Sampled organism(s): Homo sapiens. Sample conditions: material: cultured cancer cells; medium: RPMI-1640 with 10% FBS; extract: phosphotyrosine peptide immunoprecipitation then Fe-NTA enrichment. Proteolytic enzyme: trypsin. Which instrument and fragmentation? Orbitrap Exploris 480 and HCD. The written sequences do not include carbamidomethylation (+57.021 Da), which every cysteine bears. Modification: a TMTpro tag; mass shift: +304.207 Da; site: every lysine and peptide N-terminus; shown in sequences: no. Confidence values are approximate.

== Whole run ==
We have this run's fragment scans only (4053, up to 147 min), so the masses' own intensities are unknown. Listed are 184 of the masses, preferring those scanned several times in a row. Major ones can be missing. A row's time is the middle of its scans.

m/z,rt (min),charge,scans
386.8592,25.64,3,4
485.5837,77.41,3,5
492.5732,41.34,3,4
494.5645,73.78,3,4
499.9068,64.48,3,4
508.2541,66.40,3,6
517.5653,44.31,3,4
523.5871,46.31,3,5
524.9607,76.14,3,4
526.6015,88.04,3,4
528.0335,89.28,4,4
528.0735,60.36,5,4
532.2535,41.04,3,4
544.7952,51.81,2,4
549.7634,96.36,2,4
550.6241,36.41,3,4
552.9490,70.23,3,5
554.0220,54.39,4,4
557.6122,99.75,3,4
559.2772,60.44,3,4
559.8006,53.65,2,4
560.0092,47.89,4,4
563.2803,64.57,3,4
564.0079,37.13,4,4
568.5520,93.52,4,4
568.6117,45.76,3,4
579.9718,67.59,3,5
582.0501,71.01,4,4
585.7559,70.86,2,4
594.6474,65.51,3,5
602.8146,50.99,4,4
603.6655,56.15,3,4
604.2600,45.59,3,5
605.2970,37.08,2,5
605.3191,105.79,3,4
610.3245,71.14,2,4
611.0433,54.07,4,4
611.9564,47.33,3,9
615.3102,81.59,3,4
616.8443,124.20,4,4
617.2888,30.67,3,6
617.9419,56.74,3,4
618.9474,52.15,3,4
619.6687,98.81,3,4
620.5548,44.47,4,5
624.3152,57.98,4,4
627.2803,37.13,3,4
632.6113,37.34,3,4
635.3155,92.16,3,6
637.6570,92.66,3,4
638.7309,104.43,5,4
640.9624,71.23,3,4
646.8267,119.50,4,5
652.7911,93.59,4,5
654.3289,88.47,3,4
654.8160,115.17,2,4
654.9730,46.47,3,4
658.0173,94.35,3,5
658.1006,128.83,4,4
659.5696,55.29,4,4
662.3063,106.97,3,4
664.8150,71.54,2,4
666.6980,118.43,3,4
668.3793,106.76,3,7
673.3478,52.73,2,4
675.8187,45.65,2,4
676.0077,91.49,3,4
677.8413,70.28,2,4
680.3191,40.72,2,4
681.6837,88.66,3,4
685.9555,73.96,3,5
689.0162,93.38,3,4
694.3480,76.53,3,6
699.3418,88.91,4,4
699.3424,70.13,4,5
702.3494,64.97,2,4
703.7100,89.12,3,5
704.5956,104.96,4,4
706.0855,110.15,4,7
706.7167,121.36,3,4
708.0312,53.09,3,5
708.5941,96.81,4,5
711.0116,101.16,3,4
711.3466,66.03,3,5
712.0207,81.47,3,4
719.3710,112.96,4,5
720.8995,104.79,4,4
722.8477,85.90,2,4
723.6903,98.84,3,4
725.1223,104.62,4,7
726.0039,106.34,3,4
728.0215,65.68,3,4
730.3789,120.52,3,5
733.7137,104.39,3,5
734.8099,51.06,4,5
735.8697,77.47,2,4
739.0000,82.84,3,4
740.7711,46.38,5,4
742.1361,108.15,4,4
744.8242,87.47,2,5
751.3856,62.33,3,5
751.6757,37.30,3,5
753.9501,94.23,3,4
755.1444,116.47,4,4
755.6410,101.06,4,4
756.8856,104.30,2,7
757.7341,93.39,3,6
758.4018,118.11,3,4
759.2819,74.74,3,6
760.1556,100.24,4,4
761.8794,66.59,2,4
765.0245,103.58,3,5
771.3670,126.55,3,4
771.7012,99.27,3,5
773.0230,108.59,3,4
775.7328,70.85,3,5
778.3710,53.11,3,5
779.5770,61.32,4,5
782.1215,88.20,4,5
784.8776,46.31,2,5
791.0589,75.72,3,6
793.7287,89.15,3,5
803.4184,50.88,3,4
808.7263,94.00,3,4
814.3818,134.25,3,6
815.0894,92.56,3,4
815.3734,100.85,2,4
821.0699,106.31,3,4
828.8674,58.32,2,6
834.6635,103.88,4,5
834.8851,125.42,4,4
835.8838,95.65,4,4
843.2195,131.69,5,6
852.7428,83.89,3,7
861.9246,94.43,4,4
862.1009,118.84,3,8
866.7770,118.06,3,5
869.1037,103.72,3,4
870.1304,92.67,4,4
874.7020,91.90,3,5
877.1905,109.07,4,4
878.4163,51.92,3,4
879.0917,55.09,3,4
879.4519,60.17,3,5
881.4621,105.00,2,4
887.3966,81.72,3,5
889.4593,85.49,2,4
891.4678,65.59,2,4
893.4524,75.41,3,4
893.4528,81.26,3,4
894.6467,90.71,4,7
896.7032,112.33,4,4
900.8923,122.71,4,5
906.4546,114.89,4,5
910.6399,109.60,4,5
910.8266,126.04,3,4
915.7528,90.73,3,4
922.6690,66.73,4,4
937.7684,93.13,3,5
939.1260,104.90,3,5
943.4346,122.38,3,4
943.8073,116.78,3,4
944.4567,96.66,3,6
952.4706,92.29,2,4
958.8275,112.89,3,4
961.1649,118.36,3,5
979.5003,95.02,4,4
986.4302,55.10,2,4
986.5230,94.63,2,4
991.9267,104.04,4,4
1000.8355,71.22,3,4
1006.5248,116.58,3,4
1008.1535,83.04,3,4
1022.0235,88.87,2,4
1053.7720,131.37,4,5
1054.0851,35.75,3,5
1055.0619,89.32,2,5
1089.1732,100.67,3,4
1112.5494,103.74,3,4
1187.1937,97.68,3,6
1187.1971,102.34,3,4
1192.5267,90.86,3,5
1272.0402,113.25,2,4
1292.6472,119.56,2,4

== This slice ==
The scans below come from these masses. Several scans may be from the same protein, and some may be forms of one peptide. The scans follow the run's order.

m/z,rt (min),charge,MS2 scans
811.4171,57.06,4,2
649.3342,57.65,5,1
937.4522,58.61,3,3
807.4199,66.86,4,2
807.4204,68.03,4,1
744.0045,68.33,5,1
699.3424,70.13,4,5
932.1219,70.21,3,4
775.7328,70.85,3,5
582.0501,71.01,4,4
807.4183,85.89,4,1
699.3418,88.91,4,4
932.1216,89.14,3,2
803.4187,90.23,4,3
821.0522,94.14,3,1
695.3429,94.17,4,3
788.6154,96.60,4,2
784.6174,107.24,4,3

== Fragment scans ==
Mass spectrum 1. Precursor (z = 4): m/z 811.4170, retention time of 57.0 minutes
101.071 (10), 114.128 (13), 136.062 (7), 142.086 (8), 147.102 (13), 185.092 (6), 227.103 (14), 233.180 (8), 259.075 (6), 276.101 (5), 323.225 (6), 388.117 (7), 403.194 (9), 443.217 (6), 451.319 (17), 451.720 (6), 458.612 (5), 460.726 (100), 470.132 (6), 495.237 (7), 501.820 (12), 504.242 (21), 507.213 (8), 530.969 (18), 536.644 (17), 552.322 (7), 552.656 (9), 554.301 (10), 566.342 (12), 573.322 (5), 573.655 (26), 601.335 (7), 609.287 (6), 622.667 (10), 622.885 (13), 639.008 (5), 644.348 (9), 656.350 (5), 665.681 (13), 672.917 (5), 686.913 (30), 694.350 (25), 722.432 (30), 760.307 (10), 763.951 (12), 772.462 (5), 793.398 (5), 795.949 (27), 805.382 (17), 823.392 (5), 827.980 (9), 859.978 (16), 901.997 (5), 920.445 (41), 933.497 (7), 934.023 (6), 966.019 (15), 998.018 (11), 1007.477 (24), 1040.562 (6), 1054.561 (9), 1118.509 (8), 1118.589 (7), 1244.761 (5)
Assigned peaks: [(451.319, "y1"), (694.350, "y2"), (823.392, "y3"), (920.445, "y4"), (460.726, "y4(2+)"), (1007.477, "y5"), (504.242, "y5(2+)"), (501.820, "b3(2+)"), (566.342, "b4(2+)"), (1244.761, "b5"), (622.885, "b5(2+)"), (686.913, "b6(2+)"), (722.432, "b7(2+)"), (795.949, "b8(2+)"), (530.969, "b8(3+)"), (859.978, "b9(2+)"), (573.655, "b9(3+)"), (933.497, "b10(2+)"), (622.667, "b10(3+)"), (998.018, "b11(2+)"), (665.681, "b11(3+)"), (1054.561, "b12(2+)"), (1118.589, "b13(2+)"), (805.382, "y3-H2O"), (403.194, "y3-H2O(2+)"), (451.720, "y4-H2O(2+)"), (495.237, "y5-H2O(2+)"), (1118.509, "y6-NH3"), (185.092, "internal-SP"), (227.103, "internal-PE"), (276.101, "internal-M[+15.9949]Q"), (470.132, "internal-PEY[+79.9663]"), (101.071, "imm Q")]
Possible peptides:
* KHQELQAM[+15.9949]QM[+15.9949]ELQSPEY[+79.9663]K - 99%

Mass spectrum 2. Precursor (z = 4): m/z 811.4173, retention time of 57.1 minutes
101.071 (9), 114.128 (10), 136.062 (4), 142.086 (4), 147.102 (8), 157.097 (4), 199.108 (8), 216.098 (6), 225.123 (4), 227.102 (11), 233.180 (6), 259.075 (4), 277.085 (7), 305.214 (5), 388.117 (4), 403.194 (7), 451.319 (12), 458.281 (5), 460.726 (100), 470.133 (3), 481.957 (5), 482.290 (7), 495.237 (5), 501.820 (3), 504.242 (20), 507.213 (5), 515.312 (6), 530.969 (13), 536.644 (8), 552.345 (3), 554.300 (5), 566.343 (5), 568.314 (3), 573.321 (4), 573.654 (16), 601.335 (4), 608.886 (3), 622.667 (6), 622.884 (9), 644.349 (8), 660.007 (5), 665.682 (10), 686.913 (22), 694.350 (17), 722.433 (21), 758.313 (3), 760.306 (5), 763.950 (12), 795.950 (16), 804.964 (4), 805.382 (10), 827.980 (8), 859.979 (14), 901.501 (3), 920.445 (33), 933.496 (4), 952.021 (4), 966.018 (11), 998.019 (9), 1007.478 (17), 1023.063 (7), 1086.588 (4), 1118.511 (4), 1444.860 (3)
Same precursor as scan 1 and at about the same time. The peaks in common include that scan's b11(2+), b11(3+), y1, y2, y4, y4(2+), y5 and y5(2+).
Assigned peaks: [(451.319, "y1"), (694.350, "y2"), (920.445, "y4"), (460.726, "y4(2+)"), (1007.478, "y5"), (504.242, "y5(2+)"), (501.820, "b3(2+)"), (566.343, "b4(2+)"), (622.884, "b5(2+)"), (686.913, "b6(2+)"), (458.281, "b6(3+)"), (722.433, "b7(2+)"), (481.957, "b7(3+)"), (795.950, "b8(2+)"), (530.969, "b8(3+)"), (859.979, "b9(2+)"), (573.654, "b9(3+)"), (933.496, "b10(2+)"), (622.667, "b10(3+)"), (998.019, "b11(2+)"), (665.682, "b11(3+)"), (805.382, "y3-H2O"), (403.194, "y3-H2O(2+)"), (495.237, "y5-H2O(2+)"), (1118.511, "y6-NH3"), (199.108, "internal-PE-CO"), (216.098, "internal-QS"), (227.102, "internal-PE"), (259.075, "internal-M[+15.9949]E-H2O"), (277.085, "internal-M[+15.9949]E"), (470.133, "internal-PEY[+79.9663]"), (101.071, "imm Q"), (305.214, "whole tag"), (482.290, "b7(3+)+i")]
Possible peptides:
* KHQELQAM[+15.9949]QM[+15.9949]ELQSPEY[+79.9663]K - 99%

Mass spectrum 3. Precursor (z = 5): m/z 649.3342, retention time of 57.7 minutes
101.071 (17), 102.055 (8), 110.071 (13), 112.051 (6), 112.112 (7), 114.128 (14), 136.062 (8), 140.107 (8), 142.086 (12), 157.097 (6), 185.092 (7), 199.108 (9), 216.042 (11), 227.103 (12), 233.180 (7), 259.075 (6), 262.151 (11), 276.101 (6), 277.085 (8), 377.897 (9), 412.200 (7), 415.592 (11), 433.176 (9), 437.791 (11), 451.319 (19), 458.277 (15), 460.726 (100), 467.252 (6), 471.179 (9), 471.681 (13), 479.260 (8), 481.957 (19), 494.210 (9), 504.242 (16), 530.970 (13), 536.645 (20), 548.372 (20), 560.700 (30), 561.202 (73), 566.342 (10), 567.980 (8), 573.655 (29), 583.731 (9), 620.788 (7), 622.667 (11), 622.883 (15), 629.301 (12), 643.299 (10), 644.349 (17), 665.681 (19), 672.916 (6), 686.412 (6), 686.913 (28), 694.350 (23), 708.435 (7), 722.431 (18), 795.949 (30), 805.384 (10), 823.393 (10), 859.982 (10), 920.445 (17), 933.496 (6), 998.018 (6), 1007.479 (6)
The same neutral mass as scan 1, at another charge. Recurring here: that scan's b11(3+), y1, y2, y3, y4, y4(2+), y5 and y5(2+).
Assigned peaks: [(451.319, "y1"), (694.350, "y2"), (823.393, "y3"), (412.200, "y3(2+)"), (920.445, "y4"), (460.726, "y4(2+)"), (1007.479, "y5"), (504.242, "y5(2+)"), (437.791, "b2(2+)"), (566.342, "b4(2+)"), (377.897, "b4(3+)"), (622.883, "b5(2+)"), (415.592, "b5(3+)"), (686.913, "b6(2+)"), (458.277, "b6(3+)"), (722.431, "b7(2+)"), (481.957, "b7(3+)"), (795.949, "b8(2+)"), (530.970, "b8(3+)"), (859.982, "b9(2+)"), (573.655, "b9(3+)"), (933.496, "b10(2+)"), (622.667, "b10(3+)"), (998.018, "b11(2+)"), (665.681, "b11(3+)"), (805.384, "y3-H2O"), (157.097, "internal-SP-CO"), (185.092, "internal-SP"), (199.108, "internal-PE-CO"), (227.103, "internal-PE"), (259.075, "internal-M[+15.9949]E-H2O"), (276.101, "internal-M[+15.9949]Q"), (277.085, "internal-M[+15.9949]E"), (101.071, "imm Q"), (102.055, "imm E"), (110.071, "imm H"), (216.042, "imm Y(ph)")]
Possible peptides:
* KHQELQAM[+15.9949]QM[+15.9949]ELQSPEY[+79.9663]K - 99%

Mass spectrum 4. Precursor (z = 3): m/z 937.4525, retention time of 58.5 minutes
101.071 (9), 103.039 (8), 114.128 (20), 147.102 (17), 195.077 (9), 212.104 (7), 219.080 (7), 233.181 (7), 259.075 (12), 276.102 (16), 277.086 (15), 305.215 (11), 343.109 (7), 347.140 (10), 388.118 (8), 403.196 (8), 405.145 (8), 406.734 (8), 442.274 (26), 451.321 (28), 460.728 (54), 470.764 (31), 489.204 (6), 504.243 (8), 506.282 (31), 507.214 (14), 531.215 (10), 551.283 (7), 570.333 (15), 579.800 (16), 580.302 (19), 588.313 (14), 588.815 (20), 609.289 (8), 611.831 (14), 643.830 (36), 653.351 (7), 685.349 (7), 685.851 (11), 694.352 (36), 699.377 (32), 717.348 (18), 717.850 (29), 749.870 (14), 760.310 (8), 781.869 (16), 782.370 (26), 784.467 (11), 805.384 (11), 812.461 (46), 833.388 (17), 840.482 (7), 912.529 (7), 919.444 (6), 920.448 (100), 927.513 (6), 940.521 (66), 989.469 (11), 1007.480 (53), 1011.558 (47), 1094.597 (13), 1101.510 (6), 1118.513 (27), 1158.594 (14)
Compared with scan 3, this peptide measures about 432.30 Da lighter. Recurring here: scan 3's y1, y2, y4, y4(2+), y5 and y5(2+). Shifted by that mass, divided by the ion's charge: scan 3's b5(2+) to 406.734 (b4(2+) here), b6(2+) to 470.764 (b5(2+) here), b7(2+) to 506.282 (b6(2+) here), b8(2+) to 579.800 (b7(2+) here), b9(2+) to 643.830 (b8(2+) here).
Assigned peaks: [(451.321, "y1"), (694.352, "y2"), (920.448, "y4"), (460.728, "y4(2+)"), (1007.480, "y5"), (504.243, "y5(2+)"), (442.274, "b1"), (570.333, "b2"), (699.377, "b3"), (812.461, "b4"), (406.734, "b4(2+)"), (940.521, "b5"), (470.764, "b5(2+)"), (1011.558, "b6"), (506.282, "b6(2+)"), (1158.594, "b7"), (579.800, "b7(2+)"), (643.830, "b8(2+)"), (717.348, "b9(2+)"), (781.869, "b10(2+)"), (805.384, "y3-H2O"), (403.196, "y3-H2O(2+)"), (989.469, "y5-H2O"), (1118.513, "y6-NH3"), (1094.597, "b7-CH4SO"), (784.467, "a4"), (912.529, "a5"), (219.080, "internal-AM[+15.9949]"), (259.075, "internal-M[+15.9949]E-H2O"), (276.102, "internal-M[+15.9949]Q"), (277.086, "internal-M[+15.9949]E"), (347.140, "internal-QAM[+15.9949]"), (405.145, "internal-QM[+15.9949]E"), (101.071, "imm Q"), (305.215, "whole tag"), (580.302, "b7(2+)+i"), (717.850, "b9(2+)+i"), (782.370, "b10(2+)+i")]
Possible peptides:
* HQELQAM[+15.9949]QM[+15.9949]ELQSPEY[+79.9663]K - 99%

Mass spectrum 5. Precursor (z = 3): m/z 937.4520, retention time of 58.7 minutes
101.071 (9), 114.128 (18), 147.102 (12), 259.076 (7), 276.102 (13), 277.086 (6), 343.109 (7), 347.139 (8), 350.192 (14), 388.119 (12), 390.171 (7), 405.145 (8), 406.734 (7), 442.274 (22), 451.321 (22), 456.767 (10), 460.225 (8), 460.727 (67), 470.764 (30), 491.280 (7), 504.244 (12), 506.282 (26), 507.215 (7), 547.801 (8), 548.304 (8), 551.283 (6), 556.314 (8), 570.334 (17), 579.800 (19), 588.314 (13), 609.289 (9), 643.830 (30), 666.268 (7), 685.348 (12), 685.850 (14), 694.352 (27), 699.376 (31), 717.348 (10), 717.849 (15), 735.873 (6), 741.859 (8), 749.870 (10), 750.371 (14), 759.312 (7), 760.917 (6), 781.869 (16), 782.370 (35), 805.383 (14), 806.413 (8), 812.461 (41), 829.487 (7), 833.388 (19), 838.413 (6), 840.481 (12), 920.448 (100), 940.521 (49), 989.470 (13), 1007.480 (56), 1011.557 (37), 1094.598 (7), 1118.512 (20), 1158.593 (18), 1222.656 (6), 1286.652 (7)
Same precursor as scan 4 and at about the same time. The peaks in common include scan 4's b9(2+), b10(2+), y1, y2, y4, y4(2+), y5 and y5(2+).
Assigned peaks: [(451.321, "y1"), (694.352, "y2"), (920.448, "y4"), (460.727, "y4(2+)"), (1007.480, "y5"), (504.244, "y5(2+)"), (442.274, "b1"), (570.334, "b2"), (699.376, "b3"), (350.192, "b3(2+)"), (812.461, "b4"), (406.734, "b4(2+)"), (940.521, "b5"), (470.764, "b5(2+)"), (1011.557, "b6"), (506.282, "b6(2+)"), (1158.593, "b7"), (579.800, "b7(2+)"), (1286.652, "b8"), (643.830, "b8(2+)"), (717.348, "b9(2+)"), (781.869, "b10(2+)"), (838.413, "b11(2+)"), (805.383, "y3-H2O"), (989.470, "y5-H2O"), (1118.512, "y6-NH3"), (1094.598, "b7-CH4SO"), (1222.656, "b8-CH4SO"), (259.076, "internal-M[+15.9949]E-H2O"), (276.102, "internal-M[+15.9949]Q"), (277.086, "internal-M[+15.9949]E"), (347.139, "internal-QAM[+15.9949]"), (390.171, "internal-M[+15.9949]EL"), (405.145, "internal-QM[+15.9949]E"), (460.225, "internal-LQAM[+15.9949]"), (101.071, "imm Q"), (717.849, "b9(2+)+i")]
Possible peptides:
* HQELQAM[+15.9949]QM[+15.9949]ELQSPEY[+79.9663]K - 99%

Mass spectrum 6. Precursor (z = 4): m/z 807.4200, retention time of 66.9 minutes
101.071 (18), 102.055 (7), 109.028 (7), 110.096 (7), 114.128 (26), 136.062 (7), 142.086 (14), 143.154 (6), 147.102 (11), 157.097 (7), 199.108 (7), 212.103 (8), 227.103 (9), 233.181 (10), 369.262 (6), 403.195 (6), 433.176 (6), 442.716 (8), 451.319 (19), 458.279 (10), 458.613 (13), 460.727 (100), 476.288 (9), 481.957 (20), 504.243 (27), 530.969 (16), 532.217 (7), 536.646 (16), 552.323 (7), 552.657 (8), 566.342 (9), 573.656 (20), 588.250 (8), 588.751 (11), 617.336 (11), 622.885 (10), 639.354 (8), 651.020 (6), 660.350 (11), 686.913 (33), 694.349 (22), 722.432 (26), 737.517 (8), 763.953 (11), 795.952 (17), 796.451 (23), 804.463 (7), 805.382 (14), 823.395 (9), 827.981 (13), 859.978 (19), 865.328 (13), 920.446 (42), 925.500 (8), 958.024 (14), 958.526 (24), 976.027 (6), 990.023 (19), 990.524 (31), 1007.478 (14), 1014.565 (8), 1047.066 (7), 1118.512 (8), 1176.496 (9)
Against scan 3, the neutral mass is about 15.98 Da lighter. The peaks in common include scan 3's b9(3+), y1, y2, y3, y4, y4(2+), y5 and y5(2+). Shifted by that mass, divided by the ion's charge: scan 3's b10(2+) to 925.500, b10(3+) to 617.336, b11(2+) to 990.023, b11(3+) to 660.350.
Assigned peaks: [(451.319, "y1"), (694.349, "y2"), (823.395, "y3"), (920.446, "y4"), (460.727, "y4(2+)"), (1007.478, "y5"), (504.243, "y5(2+)"), (737.517, "b1"), (369.262, "b1(2+)"), (566.342, "b4(2+)"), (622.885, "b5(2+)"), (686.913, "b6(2+)"), (458.279, "b6(3+)"), (722.432, "b7(2+)"), (481.957, "b7(3+)"), (795.952, "b8(2+)"), (530.969, "b8(3+)"), (859.978, "b9(2+)"), (573.656, "b9(3+)"), (925.500, "b10(2+)"), (617.336, "b10(3+)"), (990.023, "b11(2+)"), (660.350, "b11(3+)"), (805.382, "y3-H2O"), (403.195, "y3-H2O(2+)"), (1118.512, "y6-NH3"), (199.108, "internal-PE-CO"), (227.103, "internal-PE"), (101.071, "imm Q"), (102.055, "imm E"), (458.613, "b6(3+)+i"), (796.451, "b8(2+)+i"), (990.524, "b11(2+)+i")]
Possible peptides:
* KHQELQAM[+15.9949]QMELQSPEY[+79.9663]K - 99%

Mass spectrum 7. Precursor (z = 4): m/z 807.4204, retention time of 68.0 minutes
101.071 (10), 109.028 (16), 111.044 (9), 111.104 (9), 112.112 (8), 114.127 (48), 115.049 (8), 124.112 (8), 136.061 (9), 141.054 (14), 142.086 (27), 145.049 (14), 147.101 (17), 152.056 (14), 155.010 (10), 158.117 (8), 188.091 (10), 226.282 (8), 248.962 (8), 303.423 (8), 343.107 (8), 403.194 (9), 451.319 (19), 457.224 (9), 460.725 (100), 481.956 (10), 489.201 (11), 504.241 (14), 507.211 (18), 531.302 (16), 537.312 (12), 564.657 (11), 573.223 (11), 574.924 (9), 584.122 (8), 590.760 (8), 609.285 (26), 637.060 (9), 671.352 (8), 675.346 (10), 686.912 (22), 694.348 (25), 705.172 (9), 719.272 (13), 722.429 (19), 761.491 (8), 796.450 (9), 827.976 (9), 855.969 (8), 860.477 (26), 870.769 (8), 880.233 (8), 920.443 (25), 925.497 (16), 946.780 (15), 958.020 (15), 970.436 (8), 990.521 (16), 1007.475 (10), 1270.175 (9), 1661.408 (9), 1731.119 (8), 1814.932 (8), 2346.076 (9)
Assigned peaks: [(451.319, "y1"), (694.348, "y2"), (920.443, "y4"), (460.725, "y4(2+)"), (1007.475, "y5"), (504.241, "y5(2+)"), (686.912, "b6(2+)"), (722.429, "b7(2+)"), (481.956, "b7(3+)"), (925.497, "b10(2+)"), (403.194, "y3-H2O(2+)"), (101.071, "imm Q")]
Possible peptides:
* KHQELQAM[+15.9949]QMELQSPEY[+79.9663]K - 45%
* KHQELQAMQM[+15.9949]ELQSPEY[+79.9663]K - 45%
The doubt is over which residue is modified.

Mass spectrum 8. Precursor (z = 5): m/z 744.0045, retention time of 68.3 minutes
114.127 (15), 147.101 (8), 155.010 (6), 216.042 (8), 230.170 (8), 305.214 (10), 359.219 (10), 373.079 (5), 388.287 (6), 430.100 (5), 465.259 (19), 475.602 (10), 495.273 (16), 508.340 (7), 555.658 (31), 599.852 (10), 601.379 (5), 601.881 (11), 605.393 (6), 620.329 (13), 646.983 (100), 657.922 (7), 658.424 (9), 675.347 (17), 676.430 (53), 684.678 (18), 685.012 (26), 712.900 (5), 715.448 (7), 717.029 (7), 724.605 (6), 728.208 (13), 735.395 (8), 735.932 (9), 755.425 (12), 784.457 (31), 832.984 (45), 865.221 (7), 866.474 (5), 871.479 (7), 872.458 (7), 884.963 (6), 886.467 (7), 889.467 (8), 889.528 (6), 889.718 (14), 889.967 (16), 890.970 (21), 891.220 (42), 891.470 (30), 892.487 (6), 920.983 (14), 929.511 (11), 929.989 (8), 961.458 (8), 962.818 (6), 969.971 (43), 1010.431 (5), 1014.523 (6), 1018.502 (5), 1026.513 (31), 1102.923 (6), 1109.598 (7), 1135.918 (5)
Assigned peaks: [(508.340, "y2"), (676.430, "y4"), (605.393, "y6(2+)"), (735.932, "y8(2+)"), (784.457, "y9(2+)"), (832.984, "y10(2+)"), (555.658, "y10(3+)"), (889.528, "y11(2+)"), (359.219, "b4(2+)"), (929.511, "b6"), (465.259, "b6(2+)"), (599.852, "b8(2+)"), (712.900, "b10(2+)"), (475.602, "b10(3+)"), (969.971, "b14(2+)"), (646.983, "b14(3+)"), (1026.513, "b15(2+)"), (684.678, "b15(3+)"), (717.029, "b16(3+)"), (658.424, "y4-H2O"), (961.458, "b14-NH3(2+)"), (892.487, "internal-PTCTK"), (216.042, "imm Y(ph)"), (305.214, "whole tag"), (685.012, "b15(3+)+i")]
Possible peptides:
* QAGRPDLRPEGVY[+79.9663]DIPPTCTKPAGK - 90%

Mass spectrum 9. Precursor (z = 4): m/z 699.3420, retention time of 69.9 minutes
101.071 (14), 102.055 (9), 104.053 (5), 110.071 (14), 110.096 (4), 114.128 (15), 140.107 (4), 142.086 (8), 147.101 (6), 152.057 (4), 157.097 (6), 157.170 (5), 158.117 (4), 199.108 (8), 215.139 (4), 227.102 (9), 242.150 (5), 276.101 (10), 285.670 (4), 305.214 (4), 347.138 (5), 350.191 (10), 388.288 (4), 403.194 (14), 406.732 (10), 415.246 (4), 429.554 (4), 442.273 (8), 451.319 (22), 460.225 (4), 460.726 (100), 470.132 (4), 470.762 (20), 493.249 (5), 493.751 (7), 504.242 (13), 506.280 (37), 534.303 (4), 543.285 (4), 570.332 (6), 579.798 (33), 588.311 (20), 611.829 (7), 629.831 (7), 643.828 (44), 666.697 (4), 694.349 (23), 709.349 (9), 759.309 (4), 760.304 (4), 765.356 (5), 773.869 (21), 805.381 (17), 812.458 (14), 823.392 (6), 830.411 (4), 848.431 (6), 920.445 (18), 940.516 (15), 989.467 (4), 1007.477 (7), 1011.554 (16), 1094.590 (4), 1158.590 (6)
Relative to scan 5, this peptide measures about 16.00 Da lighter. Recurring here: scan 5's b7(2+), b8(2+), y1, y2, y4, y4(2+), y5 and y5(2+). Shifted by that mass, divided by the ion's charge: that scan's b9(2+) to 709.349, b10(2+) to 773.869, b11(2+) to 830.411.
Assigned peaks: [(451.319, "y1"), (694.349, "y2"), (823.392, "y3"), (920.445, "y4"), (460.726, "y4(2+)"), (1007.477, "y5"), (504.242, "y5(2+)"), (442.273, "b1"), (570.332, "b2"), (285.670, "b2(2+)"), (350.191, "b3(2+)"), (812.458, "b4"), (406.732, "b4(2+)"), (940.516, "b5"), (470.762, "b5(2+)"), (1011.554, "b6"), (506.280, "b6(2+)"), (1158.590, "b7"), (579.798, "b7(2+)"), (643.828, "b8(2+)"), (709.349, "b9(2+)"), (773.869, "b10(2+)"), (830.411, "b11(2+)"), (805.381, "y3-H2O"), (403.194, "y3-H2O(2+)"), (989.467, "y5-H2O"), (1094.590, "b7-CH4SO"), (765.356, "b10-NH3(2+)"), (199.108, "internal-PE-CO"), (227.102, "internal-PE"), (242.150, "internal-LQ"), (276.101, "internal-M[+15.9949]Q"), (347.138, "internal-QAM[+15.9949]"), (460.225, "internal-LQAM[+15.9949]"), (470.132, "internal-PEY[+79.9663]"), (101.071, "imm Q"), (102.055, "imm E"), (104.053, "imm M"), (110.071, "imm H"), (305.214, "whole tag")]
Possible peptides:
* HQELQAM[+15.9949]QMELQSPEY[+79.9663]K - 99%

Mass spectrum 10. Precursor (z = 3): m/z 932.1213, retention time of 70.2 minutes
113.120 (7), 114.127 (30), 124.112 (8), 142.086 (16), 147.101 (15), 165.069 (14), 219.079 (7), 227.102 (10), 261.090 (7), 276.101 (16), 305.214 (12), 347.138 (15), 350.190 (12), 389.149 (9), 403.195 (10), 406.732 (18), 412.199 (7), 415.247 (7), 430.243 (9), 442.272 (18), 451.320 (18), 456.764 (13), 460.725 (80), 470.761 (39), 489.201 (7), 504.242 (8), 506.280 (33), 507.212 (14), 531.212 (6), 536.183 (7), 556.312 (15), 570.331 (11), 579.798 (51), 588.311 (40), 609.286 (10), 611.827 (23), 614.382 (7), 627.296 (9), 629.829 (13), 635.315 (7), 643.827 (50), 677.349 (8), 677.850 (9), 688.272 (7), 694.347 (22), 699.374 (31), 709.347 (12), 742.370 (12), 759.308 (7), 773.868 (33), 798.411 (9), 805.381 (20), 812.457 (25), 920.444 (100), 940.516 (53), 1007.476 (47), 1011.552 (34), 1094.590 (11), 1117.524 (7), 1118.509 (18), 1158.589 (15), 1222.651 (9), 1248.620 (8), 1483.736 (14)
The same neutral mass as scan 9, at another charge and at about the same time. Shared peaks include that scan's b9(2+), b10(2+), y1, y2, y4, y4(2+), y5 and y5(2+).
Assigned peaks: [(451.320, "y1"), (694.347, "y2"), (412.199, "y3(2+)"), (920.444, "y4"), (460.725, "y4(2+)"), (1007.476, "y5"), (504.242, "y5(2+)"), (1248.620, "y7"), (442.272, "b1"), (570.331, "b2"), (699.374, "b3"), (350.190, "b3(2+)"), (812.457, "b4"), (406.732, "b4(2+)"), (940.516, "b5"), (470.761, "b5(2+)"), (1011.552, "b6"), (506.280, "b6(2+)"), (1158.589, "b7"), (579.798, "b7(2+)"), (643.827, "b8(2+)"), (709.347, "b9(2+)"), (773.868, "b10(2+)"), (805.381, "y3-H2O"), (403.195, "y3-H2O(2+)"), (1117.524, "y6-H2O"), (1118.509, "y6-NH3"), (1094.590, "b7-CH4SO"), (1222.651, "b8-CH4SO"), (635.315, "b8-NH3(2+)"), (219.079, "internal-AM[+15.9949]"), (227.102, "internal-PE"), (261.090, "internal-ME"), (276.101, "internal-M[+15.9949]Q"), (347.138, "internal-QAM[+15.9949]"), (389.149, "internal-QME"), (536.183, "internal-M[+15.9949]QME"), (305.214, "whole tag")]
Possible peptides:
* HQELQAM[+15.9949]QMELQSPEY[+79.9663]K - 99%

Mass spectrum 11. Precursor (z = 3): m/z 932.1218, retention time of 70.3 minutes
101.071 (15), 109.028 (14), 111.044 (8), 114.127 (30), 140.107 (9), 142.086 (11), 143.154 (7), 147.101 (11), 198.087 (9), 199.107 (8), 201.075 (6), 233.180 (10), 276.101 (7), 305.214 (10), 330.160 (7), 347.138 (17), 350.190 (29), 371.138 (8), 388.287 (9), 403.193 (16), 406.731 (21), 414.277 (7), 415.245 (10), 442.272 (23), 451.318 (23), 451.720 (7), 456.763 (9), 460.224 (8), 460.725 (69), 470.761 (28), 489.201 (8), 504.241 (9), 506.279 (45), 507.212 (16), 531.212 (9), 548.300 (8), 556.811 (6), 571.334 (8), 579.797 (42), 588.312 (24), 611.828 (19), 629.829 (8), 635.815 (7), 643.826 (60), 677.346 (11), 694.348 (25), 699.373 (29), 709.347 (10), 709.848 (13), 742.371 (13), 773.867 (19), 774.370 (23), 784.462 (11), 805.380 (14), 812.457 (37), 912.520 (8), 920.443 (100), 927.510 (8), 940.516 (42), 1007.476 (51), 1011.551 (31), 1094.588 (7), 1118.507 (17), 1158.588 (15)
The same precursor as scan 10 and at about the same time. Shared peaks include scan 10's b9(2+), b10(2+), y1, y2, y4, y4(2+), y5 and y5(2+).
Assigned peaks: [(451.318, "y1"), (694.348, "y2"), (920.443, "y4"), (460.725, "y4(2+)"), (1007.476, "y5"), (504.241, "y5(2+)"), (442.272, "b1"), (699.373, "b3"), (350.190, "b3(2+)"), (812.457, "b4"), (406.731, "b4(2+)"), (940.516, "b5"), (470.761, "b5(2+)"), (1011.551, "b6"), (506.279, "b6(2+)"), (1158.588, "b7"), (579.797, "b7(2+)"), (643.826, "b8(2+)"), (709.347, "b9(2+)"), (773.867, "b10(2+)"), (805.380, "y3-H2O"), (403.193, "y3-H2O(2+)"), (451.720, "y4-H2O(2+)"), (1118.507, "y6-NH3"), (1094.588, "b7-CH4SO"), (414.277, "a1"), (784.462, "a4"), (912.520, "a5"), (276.101, "internal-M[+15.9949]Q"), (347.138, "internal-QAM[+15.9949]"), (460.224, "internal-LQAM[+15.9949]"), (101.071, "imm Q"), (305.214, "whole tag"), (709.848, "b9(2+)+i"), (774.370, "b10(2+)+i")]
Possible peptides:
* HQELQAM[+15.9949]QMELQSPEY[+79.9663]K - 99%

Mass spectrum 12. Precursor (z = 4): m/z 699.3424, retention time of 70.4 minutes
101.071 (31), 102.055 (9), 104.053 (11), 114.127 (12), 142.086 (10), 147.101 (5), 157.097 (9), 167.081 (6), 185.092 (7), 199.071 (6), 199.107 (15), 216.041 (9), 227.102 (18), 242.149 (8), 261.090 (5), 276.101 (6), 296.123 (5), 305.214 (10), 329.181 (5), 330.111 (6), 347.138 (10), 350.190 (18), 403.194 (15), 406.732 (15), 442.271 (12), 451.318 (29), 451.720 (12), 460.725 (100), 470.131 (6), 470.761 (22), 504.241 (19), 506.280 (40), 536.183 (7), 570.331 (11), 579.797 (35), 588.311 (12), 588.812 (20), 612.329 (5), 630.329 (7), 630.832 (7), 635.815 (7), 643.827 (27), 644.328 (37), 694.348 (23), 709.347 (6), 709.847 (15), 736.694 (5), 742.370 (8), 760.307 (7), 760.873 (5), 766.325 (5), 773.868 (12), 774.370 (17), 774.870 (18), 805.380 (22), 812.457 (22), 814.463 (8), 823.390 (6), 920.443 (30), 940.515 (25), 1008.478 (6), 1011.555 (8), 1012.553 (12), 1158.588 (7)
Same neutral mass as scan 10, at another charge and at about the same time. Recurring here: that scan's b8(2+), b9(2+), b10(2+), y1, y2, y4, y4(2+) and y5(2+).
Assigned peaks: [(451.318, "y1"), (694.348, "y2"), (823.390, "y3"), (920.443, "y4"), (460.725, "y4(2+)"), (504.241, "y5(2+)"), (442.271, "b1"), (570.331, "b2"), (350.190, "b3(2+)"), (812.457, "b4"), (406.732, "b4(2+)"), (940.515, "b5"), (470.761, "b5(2+)"), (1011.555, "b6"), (506.280, "b6(2+)"), (1158.588, "b7"), (579.797, "b7(2+)"), (643.827, "b8(2+)"), (709.347, "b9(2+)"), (773.868, "b10(2+)"), (805.380, "y3-H2O"), (403.194, "y3-H2O(2+)"), (451.720, "y4-H2O(2+)"), (157.097, "internal-SP-CO"), (167.081, "internal-SP-H2O"), (185.092, "internal-SP"), (199.107, "internal-PE-CO"), (227.102, "internal-PE"), (242.149, "internal-LQ"), (261.090, "internal-ME"), (276.101, "internal-M[+15.9949]Q"), (329.181, "internal-LQS"), (347.138, "internal-QAM[+15.9949]"), (470.131, "internal-PEY[+79.9663]"), (536.183, "internal-M[+15.9949]QME"), (101.071, "imm Q"), (102.055, "imm E"), (104.053, "imm M"), (216.041, "imm Y(ph)"), (305.214, "whole tag"), (644.328, "b8(2+)+i"), (774.370, "b10(2+)+i"), (774.870, "b10(2+)+2i")]
Possible peptides:
* HQELQAM[+15.9949]QMELQSPEY[+79.9663]K - 99%

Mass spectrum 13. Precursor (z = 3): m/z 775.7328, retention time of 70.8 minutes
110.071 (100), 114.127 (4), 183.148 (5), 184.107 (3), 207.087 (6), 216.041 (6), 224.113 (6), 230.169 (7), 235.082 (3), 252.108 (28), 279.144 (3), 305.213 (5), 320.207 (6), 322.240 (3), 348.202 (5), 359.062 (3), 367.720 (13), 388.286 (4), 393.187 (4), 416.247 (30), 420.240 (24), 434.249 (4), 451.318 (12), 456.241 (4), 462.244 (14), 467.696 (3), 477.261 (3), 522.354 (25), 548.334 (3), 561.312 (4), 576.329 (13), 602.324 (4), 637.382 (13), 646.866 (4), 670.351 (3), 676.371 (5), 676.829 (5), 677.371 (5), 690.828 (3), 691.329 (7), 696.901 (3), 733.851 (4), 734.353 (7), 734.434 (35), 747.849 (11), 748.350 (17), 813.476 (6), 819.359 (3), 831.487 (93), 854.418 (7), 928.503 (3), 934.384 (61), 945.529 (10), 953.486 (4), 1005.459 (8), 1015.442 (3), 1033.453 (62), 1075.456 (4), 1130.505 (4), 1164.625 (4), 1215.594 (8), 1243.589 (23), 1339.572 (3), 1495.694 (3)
Assigned peaks: [(451.318, "y1"), (522.354, "y2"), (637.382, "y3"), (734.434, "y4"), (367.720, "y4(2+)"), (831.487, "y5"), (416.247, "y5(2+)"), (945.529, "y6"), (646.866, "y9(2+)"), (420.240, "b1"), (477.261, "b2"), (576.329, "b3"), (819.359, "b4"), (934.384, "b5"), (1033.453, "b6"), (1130.505, "b7"), (1243.589, "b8"), (690.828, "b9(2+)"), (747.849, "b10(2+)"), (813.476, "y5-H2O"), (928.503, "y6-NH3"), (1015.442, "b6-H2O"), (548.334, "a3"), (1005.459, "a6"), (1215.594, "a8"), (224.113, "internal-HN-CO"), (252.108, "internal-HN"), (348.202, "internal-PLH"), (359.062, "internal-Y[+79.9663]D"), (462.244, "internal-PLHN"), (110.071, "imm H"), (216.041, "imm Y(ph)"), (305.213, "whole tag"), (748.350, "b10(2+)+i")]
Possible peptides:
* DGVY[+79.9663]DVPLHNPPDAK - 99%

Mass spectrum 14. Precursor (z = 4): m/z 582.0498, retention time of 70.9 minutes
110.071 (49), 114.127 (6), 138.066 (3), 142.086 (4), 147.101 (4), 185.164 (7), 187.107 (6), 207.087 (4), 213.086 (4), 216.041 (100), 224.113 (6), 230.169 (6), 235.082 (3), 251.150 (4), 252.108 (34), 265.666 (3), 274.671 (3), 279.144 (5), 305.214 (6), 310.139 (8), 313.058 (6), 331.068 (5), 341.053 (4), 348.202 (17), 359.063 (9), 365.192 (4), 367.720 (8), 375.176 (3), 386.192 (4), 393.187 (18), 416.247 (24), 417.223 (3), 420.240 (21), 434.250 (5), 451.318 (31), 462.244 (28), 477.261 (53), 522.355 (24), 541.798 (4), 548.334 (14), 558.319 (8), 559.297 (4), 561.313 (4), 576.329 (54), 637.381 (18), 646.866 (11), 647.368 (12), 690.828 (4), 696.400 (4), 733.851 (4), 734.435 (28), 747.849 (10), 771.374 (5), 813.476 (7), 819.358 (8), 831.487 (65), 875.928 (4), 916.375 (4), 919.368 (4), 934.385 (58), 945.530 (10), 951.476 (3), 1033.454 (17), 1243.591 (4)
Same neutral mass as scan 13, at another charge and at about the same time. The peaks in common include that scan's y2, y3, y4, y4(2+), y5, y5(2+), y6 and y9(2+).
Assigned peaks: [(451.318, "y1"), (522.355, "y2"), (637.381, "y3"), (734.435, "y4"), (367.720, "y4(2+)"), (831.487, "y5"), (416.247, "y5(2+)"), (945.530, "y6"), (541.798, "y7(2+)"), (646.866, "y9(2+)"), (696.400, "y10(2+)"), (420.240, "b1"), (477.261, "b2"), (576.329, "b3"), (819.358, "b4"), (934.385, "b5"), (1033.454, "b6"), (1243.591, "b8"), (690.828, "b9(2+)"), (747.849, "b10(2+)"), (813.476, "y5-H2O"), (558.319, "b3-H2O"), (916.375, "b5-H2O"), (548.334, "a3"), (213.086, "internal-PD"), (224.113, "internal-HN-CO"), (251.150, "internal-LH"), (252.108, "internal-HN"), (310.139, "internal-PPD"), (331.068, "internal-Y[+79.9663]D-CO"), (348.202, "internal-PLH"), (359.063, "internal-Y[+79.9663]D"), (365.192, "internal-LHN"), (462.244, "internal-PLHN"), (559.297, "internal-PLHNP"), (110.071, "imm H"), (216.041, "imm Y(ph)"), (305.214, "whole tag"), (647.368, "y9(2+)+i")]
Possible peptides:
* DGVY[+79.9663]DVPLHNPPDAK - 99%

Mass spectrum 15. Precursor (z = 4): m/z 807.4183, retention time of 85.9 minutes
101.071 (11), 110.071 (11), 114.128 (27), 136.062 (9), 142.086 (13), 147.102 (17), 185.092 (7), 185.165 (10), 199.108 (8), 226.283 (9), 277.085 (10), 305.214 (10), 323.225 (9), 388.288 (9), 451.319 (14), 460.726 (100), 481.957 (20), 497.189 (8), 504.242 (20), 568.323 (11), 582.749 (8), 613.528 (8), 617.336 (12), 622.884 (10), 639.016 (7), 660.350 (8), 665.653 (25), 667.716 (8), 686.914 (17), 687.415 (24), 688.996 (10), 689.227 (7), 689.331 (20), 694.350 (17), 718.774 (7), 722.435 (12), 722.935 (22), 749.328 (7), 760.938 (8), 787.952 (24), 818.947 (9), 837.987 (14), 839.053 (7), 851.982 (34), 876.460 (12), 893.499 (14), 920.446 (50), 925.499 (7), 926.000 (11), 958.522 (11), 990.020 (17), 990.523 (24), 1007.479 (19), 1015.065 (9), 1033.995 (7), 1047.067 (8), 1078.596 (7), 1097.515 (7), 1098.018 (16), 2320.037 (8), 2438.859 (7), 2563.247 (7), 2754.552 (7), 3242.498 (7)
The same precursor as scan 6, but 19 min later. A modification may sit on another residue here, which would move the fragments between the two sites. Shared peaks include that scan's b11(2+), b11(3+), y1, y2, y4, y4(2+), y5 and y5(2+).
Assigned peaks: [(451.319, "y1"), (694.350, "y2"), (920.446, "y4"), (460.726, "y4(2+)"), (1007.479, "y5"), (504.242, "y5(2+)"), (689.331, "y8(2+)"), (622.884, "b5(2+)"), (686.914, "b6(2+)"), (722.435, "b7(2+)"), (481.957, "b7(3+)"), (787.952, "b8(2+)"), (851.982, "b9(2+)"), (568.323, "b9(3+)"), (925.499, "b10(2+)"), (617.336, "b10(3+)"), (990.020, "b11(2+)"), (660.350, "b11(3+)"), (185.092, "internal-SP"), (277.085, "internal-M[+15.9949]E"), (101.071, "imm Q"), (110.071, "imm H"), (305.214, "whole tag"), (687.415, "b6(2+)+i"), (926.000, "b10(2+)+i"), (990.523, "b11(2+)+i")]
Possible peptides:
* KHQELQAMQM[+15.9949]ELQSPEY[+79.9663]K - 99%

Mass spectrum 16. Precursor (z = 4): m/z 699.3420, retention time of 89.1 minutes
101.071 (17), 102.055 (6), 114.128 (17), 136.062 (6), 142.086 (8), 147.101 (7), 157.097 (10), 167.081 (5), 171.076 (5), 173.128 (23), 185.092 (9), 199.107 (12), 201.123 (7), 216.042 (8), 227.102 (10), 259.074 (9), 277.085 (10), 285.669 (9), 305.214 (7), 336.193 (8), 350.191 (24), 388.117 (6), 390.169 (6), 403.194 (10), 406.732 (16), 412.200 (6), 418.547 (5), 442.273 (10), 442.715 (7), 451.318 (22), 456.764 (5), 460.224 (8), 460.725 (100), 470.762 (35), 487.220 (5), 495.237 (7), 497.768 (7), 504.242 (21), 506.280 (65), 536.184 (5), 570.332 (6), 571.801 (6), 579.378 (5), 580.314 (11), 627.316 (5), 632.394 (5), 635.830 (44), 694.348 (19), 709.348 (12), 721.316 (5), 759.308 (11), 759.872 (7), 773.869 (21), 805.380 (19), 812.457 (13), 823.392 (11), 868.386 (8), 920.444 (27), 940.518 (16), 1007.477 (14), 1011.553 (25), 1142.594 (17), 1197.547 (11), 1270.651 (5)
The same precursor as scan 9, but 19 min later. A modification may sit on another residue here, which would move the fragments between the two sites. Recurring here: scan 9's b10(2+), y1, y2, y3, y4, y4(2+), y5 and y5(2+).
Assigned peaks: [(451.318, "y1"), (694.348, "y2"), (823.392, "y3"), (412.200, "y3(2+)"), (920.444, "y4"), (460.725, "y4(2+)"), (1007.477, "y5"), (504.242, "y5(2+)"), (442.273, "b1"), (570.332, "b2"), (285.669, "b2(2+)"), (350.191, "b3(2+)"), (812.457, "b4"), (406.732, "b4(2+)"), (940.518, "b5"), (470.762, "b5(2+)"), (1011.553, "b6"), (506.280, "b6(2+)"), (1142.594, "b7"), (571.801, "b7(2+)"), (1270.651, "b8"), (635.830, "b8(2+)"), (709.348, "b9(2+)"), (773.869, "b10(2+)"), (805.380, "y3-H2O"), (403.194, "y3-H2O(2+)"), (495.237, "y5-H2O(2+)"), (497.768, "b6-NH3(2+)"), (627.316, "b8-NH3(2+)"), (157.097, "internal-SP-CO"), (167.081, "internal-SP-H2O"), (185.092, "internal-SP"), (199.107, "internal-PE-CO"), (227.102, "internal-PE"), (259.074, "internal-M[+15.9949]E-H2O"), (277.085, "internal-M[+15.9949]E"), (390.169, "internal-M[+15.9949]EL"), (536.184, "internal-MQM[+15.9949]E"), (101.071, "imm Q"), (102.055, "imm E"), (216.042, "imm Y(ph)"), (305.214, "whole tag")]
Possible peptides:
* HQELQAMQM[+15.9949]ELQSPEY[+79.9663]K - 99%

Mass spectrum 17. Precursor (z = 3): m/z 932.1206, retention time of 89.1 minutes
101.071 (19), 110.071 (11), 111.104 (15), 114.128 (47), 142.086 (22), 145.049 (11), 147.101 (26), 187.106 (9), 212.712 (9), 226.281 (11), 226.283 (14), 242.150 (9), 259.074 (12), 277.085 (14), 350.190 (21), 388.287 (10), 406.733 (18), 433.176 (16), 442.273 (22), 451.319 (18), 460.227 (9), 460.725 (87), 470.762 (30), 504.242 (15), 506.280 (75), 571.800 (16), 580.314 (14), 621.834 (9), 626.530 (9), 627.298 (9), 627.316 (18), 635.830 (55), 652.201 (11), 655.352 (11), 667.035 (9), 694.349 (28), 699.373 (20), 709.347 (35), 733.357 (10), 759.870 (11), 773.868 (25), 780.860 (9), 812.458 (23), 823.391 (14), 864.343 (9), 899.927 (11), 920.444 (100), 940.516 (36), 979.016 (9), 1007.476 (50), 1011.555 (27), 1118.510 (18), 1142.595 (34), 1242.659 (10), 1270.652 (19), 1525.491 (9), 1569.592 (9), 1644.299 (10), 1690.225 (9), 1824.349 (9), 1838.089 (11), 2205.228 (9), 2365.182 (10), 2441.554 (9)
The same neutral mass as scan 12, in a different charge state, but 19 min later. A modification may sit on another residue here, which would move the fragments between the two sites. Recurring here: scan 12's b9(2+), b10(2+), y1, y2, y3, y4, y4(2+) and y5(2+).
Assigned peaks: [(451.319, "y1"), (694.349, "y2"), (823.391, "y3"), (920.444, "y4"), (460.725, "y4(2+)"), (1007.476, "y5"), (504.242, "y5(2+)"), (442.273, "b1"), (699.373, "b3"), (350.190, "b3(2+)"), (812.458, "b4"), (406.733, "b4(2+)"), (940.516, "b5"), (470.762, "b5(2+)"), (1011.555, "b6"), (506.280, "b6(2+)"), (1142.595, "b7"), (571.800, "b7(2+)"), (1270.652, "b8"), (635.830, "b8(2+)"), (709.347, "b9(2+)"), (773.868, "b10(2+)"), (1118.510, "y6-NH3"), (627.316, "b8-NH3(2+)"), (1242.659, "a8"), (242.150, "internal-LQ"), (259.074, "internal-M[+15.9949]E-H2O"), (277.085, "internal-M[+15.9949]E"), (101.071, "imm Q"), (110.071, "imm H")]
Possible peptides:
* HQELQAMQM[+15.9949]ELQSPEY[+79.9663]K - 99%

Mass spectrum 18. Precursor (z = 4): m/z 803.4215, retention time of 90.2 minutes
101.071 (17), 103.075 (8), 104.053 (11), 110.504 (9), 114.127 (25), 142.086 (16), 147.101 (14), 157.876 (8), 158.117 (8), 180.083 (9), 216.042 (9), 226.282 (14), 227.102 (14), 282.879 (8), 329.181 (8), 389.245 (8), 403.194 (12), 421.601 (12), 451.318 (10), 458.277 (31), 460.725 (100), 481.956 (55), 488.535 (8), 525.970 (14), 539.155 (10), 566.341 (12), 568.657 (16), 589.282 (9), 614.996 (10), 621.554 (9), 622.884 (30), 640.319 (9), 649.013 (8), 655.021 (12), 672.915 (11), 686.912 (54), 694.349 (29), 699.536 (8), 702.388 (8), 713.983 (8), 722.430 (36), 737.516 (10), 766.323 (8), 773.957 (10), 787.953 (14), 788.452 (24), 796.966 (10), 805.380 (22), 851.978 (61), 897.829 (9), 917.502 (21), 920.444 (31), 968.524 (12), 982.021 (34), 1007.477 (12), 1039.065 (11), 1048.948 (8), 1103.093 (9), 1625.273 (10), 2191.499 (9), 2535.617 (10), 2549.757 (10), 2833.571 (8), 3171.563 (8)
Compared with scan 15, the neutral mass is about 15.99 Da lighter. Shared peaks include scan 15's b7(3+), b8(2+), b9(2+), y1, y2, y4, y4(2+) and y5. Shifted by that mass, divided by the ion's charge: scan 15's b10(2+) to 917.502, b11(2+) to 982.021, b11(3+) to 655.021.
Assigned peaks: [(451.318, "y1"), (694.349, "y2"), (920.444, "y4"), (460.725, "y4(2+)"), (1007.477, "y5"), (737.516, "b1"), (566.341, "b4(2+)"), (622.884, "b5(2+)"), (686.912, "b6(2+)"), (458.277, "b6(3+)"), (722.430, "b7(2+)"), (481.956, "b7(3+)"), (787.953, "b8(2+)"), (851.978, "b9(2+)"), (917.502, "b10(2+)"), (982.021, "b11(2+)"), (655.021, "b11(3+)"), (805.380, "y3-H2O"), (403.194, "y3-H2O(2+)"), (227.102, "internal-PE"), (329.181, "internal-LQS"), (101.071, "imm Q"), (104.053, "imm M"), (216.042, "imm Y(ph)"), (788.452, "b8(2+)+i")]
Possible peptides:
* KHQELQAMQMELQSPEY[+79.9663]K - 99%

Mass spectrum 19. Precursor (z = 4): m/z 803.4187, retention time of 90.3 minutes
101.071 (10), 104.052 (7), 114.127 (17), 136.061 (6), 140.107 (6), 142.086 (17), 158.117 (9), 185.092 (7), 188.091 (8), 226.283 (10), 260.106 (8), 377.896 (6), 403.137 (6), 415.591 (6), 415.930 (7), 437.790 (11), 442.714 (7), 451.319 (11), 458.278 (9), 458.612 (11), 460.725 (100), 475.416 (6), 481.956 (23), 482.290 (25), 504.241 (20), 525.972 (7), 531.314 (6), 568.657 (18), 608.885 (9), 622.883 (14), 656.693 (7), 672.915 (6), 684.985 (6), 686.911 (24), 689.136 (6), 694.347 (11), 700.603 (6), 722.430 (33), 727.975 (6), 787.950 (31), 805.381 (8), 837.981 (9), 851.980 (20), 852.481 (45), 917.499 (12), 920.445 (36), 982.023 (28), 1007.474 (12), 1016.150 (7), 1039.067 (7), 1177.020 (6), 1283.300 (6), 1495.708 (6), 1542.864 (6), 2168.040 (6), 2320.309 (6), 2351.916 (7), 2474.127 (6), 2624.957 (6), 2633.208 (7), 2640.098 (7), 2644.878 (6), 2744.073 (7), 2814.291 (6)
Same precursor as scan 18 and at about the same time. Shared peaks include that scan's b9(2+), b10(2+), b11(2+), y1, y2, y4, y4(2+) and y5.
Assigned peaks: [(451.319, "y1"), (694.347, "y2"), (920.445, "y4"), (460.725, "y4(2+)"), (1007.474, "y5"), (504.241, "y5(2+)"), (2474.127, "y17"), (437.790, "b2(2+)"), (377.896, "b4(3+)"), (622.883, "b5(2+)"), (415.591, "b5(3+)"), (686.911, "b6(2+)"), (458.278, "b6(3+)"), (722.430, "b7(2+)"), (481.956, "b7(3+)"), (787.950, "b8(2+)"), (851.980, "b9(2+)"), (917.499, "b10(2+)"), (982.023, "b11(2+)"), (805.381, "y3-H2O"), (185.092, "internal-SP"), (260.106, "internal-MQ"), (101.071, "imm Q"), (104.052, "imm M"), (415.930, "b5(3+)+i"), (458.612, "b6(3+)+i"), (482.290, "b7(3+)+i")]
Possible peptides:
* KHQELQAMQMELQSPEY[+79.9663]K - 99%

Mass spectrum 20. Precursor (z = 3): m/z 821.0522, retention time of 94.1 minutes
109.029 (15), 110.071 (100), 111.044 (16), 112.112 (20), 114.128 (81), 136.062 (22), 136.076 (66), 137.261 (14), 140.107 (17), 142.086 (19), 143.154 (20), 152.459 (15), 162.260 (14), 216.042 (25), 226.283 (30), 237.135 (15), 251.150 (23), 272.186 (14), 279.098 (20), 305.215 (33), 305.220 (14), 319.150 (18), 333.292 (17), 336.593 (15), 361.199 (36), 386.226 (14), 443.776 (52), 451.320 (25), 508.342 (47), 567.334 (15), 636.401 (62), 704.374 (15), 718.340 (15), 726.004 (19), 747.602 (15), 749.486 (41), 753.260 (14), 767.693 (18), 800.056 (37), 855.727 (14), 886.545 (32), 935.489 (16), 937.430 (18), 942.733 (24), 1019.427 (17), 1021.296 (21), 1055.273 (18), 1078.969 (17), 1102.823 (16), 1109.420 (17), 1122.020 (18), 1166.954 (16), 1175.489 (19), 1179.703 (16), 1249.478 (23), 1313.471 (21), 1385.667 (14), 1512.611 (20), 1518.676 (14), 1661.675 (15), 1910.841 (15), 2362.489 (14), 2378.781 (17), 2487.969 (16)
Assigned peaks: [(451.320, "y1"), (508.342, "y2"), (636.401, "y3"), (749.486, "y4"), (886.545, "y5"), (443.776, "y5(2+)"), (1313.471, "b7"), (1249.478, "b7-CH4SO"), (110.071, "imm H"), (136.076, "imm Y"), (216.042, "imm Y(ph)"), (305.215, "whole tag")]
Possible peptides:
* SWM[+15.9949]DDY[+79.9663]DYVHLQGK - 85%

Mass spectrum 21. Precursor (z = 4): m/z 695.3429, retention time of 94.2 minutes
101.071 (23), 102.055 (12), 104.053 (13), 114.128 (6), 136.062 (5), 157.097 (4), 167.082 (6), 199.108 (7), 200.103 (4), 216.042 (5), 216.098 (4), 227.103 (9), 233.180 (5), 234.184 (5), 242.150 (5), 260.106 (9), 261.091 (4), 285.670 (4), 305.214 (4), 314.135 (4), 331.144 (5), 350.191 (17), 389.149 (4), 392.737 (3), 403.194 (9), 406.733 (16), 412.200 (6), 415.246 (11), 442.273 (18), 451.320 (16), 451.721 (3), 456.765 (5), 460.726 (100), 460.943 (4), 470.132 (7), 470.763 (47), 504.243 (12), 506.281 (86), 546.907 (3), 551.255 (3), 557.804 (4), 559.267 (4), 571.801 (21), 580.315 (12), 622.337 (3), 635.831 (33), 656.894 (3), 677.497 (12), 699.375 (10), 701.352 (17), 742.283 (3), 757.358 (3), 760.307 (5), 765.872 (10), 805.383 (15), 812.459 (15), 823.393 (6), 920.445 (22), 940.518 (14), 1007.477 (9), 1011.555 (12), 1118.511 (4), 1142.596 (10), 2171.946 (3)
Relative to scan 9, the neutral mass is about 16.00 Da lighter. Recurring here: that scan's b6, b6(2+), y1, y3, y4, y4(2+), y5 and y5(2+). Moved by the same mass, divided by the ion's charge: scan 9's b7 to 1142.596, b7(2+) to 571.801, b8(2+) to 635.831, b9(2+) to 701.352, b10(2+) to 765.872.
Assigned peaks: [(451.320, "y1"), (823.393, "y3"), (412.200, "y3(2+)"), (920.445, "y4"), (460.726, "y4(2+)"), (1007.477, "y5"), (504.243, "y5(2+)"), (442.273, "b1"), (285.670, "b2(2+)"), (699.375, "b3"), (350.191, "b3(2+)"), (812.459, "b4"), (406.733, "b4(2+)"), (940.518, "b5"), (470.763, "b5(2+)"), (1011.555, "b6"), (506.281, "b6(2+)"), (1142.596, "b7"), (571.801, "b7(2+)"), (635.831, "b8(2+)"), (701.352, "b9(2+)"), (765.872, "b10(2+)"), (805.383, "y3-H2O"), (403.194, "y3-H2O(2+)"), (451.721, "y4-H2O(2+)"), (1118.511, "y6-NH3"), (559.267, "y6-H2O(2+)"), (757.358, "b10-NH3(2+)"), (199.108, "internal-PE-CO"), (200.103, "internal-QA"), (216.098, "internal-QS"), (227.103, "internal-PE"), (242.150, "internal-LQ"), (260.106, "internal-MQ"), (261.091, "internal-ME"), (314.135, "internal-SPE"), (331.144, "internal-QAM"), (389.149, "internal-QME"), (470.132, "internal-PEY[+79.9663]"), (101.071, "imm Q"), (102.055, "imm E"), (104.053, "imm M"), (216.042, "imm Y(ph)"), (305.214, "whole tag")]
Possible peptides:
* HQELQAMQMELQSPEY[+79.9663]K - 99%

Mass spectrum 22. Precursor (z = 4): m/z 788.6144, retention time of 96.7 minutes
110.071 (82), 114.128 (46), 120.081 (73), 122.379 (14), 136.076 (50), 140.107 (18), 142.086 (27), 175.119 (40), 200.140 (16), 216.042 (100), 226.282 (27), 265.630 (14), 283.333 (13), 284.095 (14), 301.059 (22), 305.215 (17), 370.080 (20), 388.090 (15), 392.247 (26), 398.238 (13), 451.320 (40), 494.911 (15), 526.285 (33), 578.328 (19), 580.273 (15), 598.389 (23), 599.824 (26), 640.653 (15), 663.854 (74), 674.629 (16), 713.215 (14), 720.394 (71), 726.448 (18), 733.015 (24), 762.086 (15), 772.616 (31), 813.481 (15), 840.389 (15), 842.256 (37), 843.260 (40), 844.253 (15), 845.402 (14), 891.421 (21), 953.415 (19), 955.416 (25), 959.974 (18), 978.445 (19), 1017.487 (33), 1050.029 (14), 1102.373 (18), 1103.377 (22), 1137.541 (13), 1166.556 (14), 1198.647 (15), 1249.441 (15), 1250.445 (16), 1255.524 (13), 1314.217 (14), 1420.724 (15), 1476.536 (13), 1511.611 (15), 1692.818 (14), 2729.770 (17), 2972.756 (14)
Assigned peaks: [(175.119, "y1"), (580.273, "y4"), (1198.647, "y7"), (599.824, "y7(2+)"), (663.854, "y8(2+)"), (720.394, "y9(2+)"), (526.285, "y10(3+)"), (959.974, "y12(2+)"), (1017.487, "y13(2+)"), (733.015, "y14(3+)"), (392.247, "b1"), (578.328, "b2"), (840.389, "b4"), (955.416, "b5"), (1476.536, "b8"), (891.421, "b5-CH4SO"), (1511.611, "b9-CH4SO"), (772.616, "parent-CH4SO(4+)"), (110.071, "imm H"), (120.081, "imm F"), (136.076, "imm Y"), (216.042, "imm Y(ph)"), (305.215, "whole tag")]
Possible peptides:
* SWM[+15.9949]DDYDY[+79.9663]VHLQGKEEFER - 98%

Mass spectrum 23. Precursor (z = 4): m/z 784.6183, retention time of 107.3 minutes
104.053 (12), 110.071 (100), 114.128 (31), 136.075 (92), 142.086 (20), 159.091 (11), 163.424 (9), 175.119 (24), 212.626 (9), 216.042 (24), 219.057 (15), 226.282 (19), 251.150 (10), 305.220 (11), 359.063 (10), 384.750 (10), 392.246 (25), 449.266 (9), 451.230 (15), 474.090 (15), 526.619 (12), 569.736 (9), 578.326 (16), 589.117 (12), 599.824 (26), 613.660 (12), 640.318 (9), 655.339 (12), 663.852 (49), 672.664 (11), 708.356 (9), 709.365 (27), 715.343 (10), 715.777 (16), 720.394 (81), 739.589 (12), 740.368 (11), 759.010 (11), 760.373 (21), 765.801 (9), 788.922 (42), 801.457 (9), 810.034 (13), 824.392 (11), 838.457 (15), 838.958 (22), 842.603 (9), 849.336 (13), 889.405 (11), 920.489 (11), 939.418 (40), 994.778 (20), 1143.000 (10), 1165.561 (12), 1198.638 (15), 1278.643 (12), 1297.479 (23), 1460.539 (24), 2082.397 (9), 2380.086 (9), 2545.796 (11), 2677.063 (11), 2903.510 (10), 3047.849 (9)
Against scan 22, the neutral mass is about 15.98 Da lighter. The peaks in common include scan 22's b1, b2, y1, y7, y7(2+), y8(2+) and y9(2+). Moved by the same mass: scan 22's b4 to 824.392, b5 to 939.418, b8 to 1460.539.
Assigned peaks: [(175.119, "y1"), (451.230, "y3"), (1198.638, "y7"), (599.824, "y7(2+)"), (663.852, "y8(2+)"), (720.394, "y9(2+)"), (788.922, "y10(2+)"), (838.457, "y11(2+)"), (613.660, "y12(3+)"), (392.246, "b1"), (578.326, "b2"), (709.365, "b3"), (824.392, "b4"), (939.418, "b5"), (1297.479, "b7"), (1460.539, "b8"), (655.339, "y8-NH3(2+)"), (251.150, "internal-HL"), (359.063, "internal-DY[+79.9663]"), (474.090, "internal-DDY[+79.9663]"), (589.117, "internal-DDY[+79.9663]D"), (104.053, "imm M"), (110.071, "imm H"), (136.075, "imm Y"), (159.091, "imm W"), (216.042, "imm Y(ph)"), (838.958, "y11(2+)+i")]
Possible peptides:
* SWMDDY[+79.9663]DYVHLQGKEEFER - 95%

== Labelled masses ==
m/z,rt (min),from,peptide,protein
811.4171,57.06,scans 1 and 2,KHQELQAM[+15.9949]QM[+15.9949]ELQSPEY[+79.9663]K,ALK
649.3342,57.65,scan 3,KHQELQAM[+15.9949]QM[+15.9949]ELQSPEY[+79.9663]K,ALK
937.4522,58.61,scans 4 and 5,HQELQAM[+15.9949]QM[+15.9949]ELQSPEY[+79.9663]K,ALK
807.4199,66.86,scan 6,KHQELQAM[+15.9949]QMELQSPEY[+79.9663]K,ALK
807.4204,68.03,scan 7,KHQELQAM[+15.9949]QMELQSPEY[+79.9663]K (site uncertain),ALK
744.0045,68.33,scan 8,QAGRPDLRPEGVY[+79.9663]DIPPTCTKPAGK,NEDD9
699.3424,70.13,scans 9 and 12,HQELQAM[+15.9949]QMELQSPEY[+79.9663]K,ALK
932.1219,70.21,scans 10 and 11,HQELQAM[+15.9949]QMELQSPEY[+79.9663]K,ALK
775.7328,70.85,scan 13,DGVY[+79.9663]DVPLHNPPDAK,NEDD9
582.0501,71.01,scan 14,DGVY[+79.9663]DVPLHNPPDAK,NEDD9
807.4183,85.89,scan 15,KHQELQAMQM[+15.9949]ELQSPEY[+79.9663]K,ALK
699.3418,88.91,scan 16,HQELQAMQM[+15.9949]ELQSPEY[+79.9663]K,ALK
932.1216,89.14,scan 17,HQELQAMQM[+15.9949]ELQSPEY[+79.9663]K,ALK
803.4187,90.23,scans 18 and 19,KHQELQAMQMELQSPEY[+79.9663]K,ALK
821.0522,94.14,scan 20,SWM[+15.9949]DDY[+79.9663]DYVHLQGK,NEDD9
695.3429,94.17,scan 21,HQELQAMQMELQSPEY[+79.9663]K,ALK
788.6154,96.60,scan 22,SWM[+15.9949]DDYDY[+79.9663]VHLQGKEEFER,NEDD9
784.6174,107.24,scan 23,SWMDDY[+79.9663]DYVHLQGKEEFER,NEDD9

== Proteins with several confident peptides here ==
- Scans 1, 2, 3, 4, 5, 6, 7, 9, 10, 11, 12, 15, 16, 17, 18, 19 and 21: 2 peptides of ALK tyrosine kinase receptor (ALK, Q9UM73). These scans cover residues 1062-1079 of its 1620 residues.
- Scans 8, 13, 14, 20, 22 and 23: 4 peptides of Enhancer of filamentation 1 (NEDD9, Q14511). These scans cover residues 249-273, 342-356 and 624-642 of its 834 residues.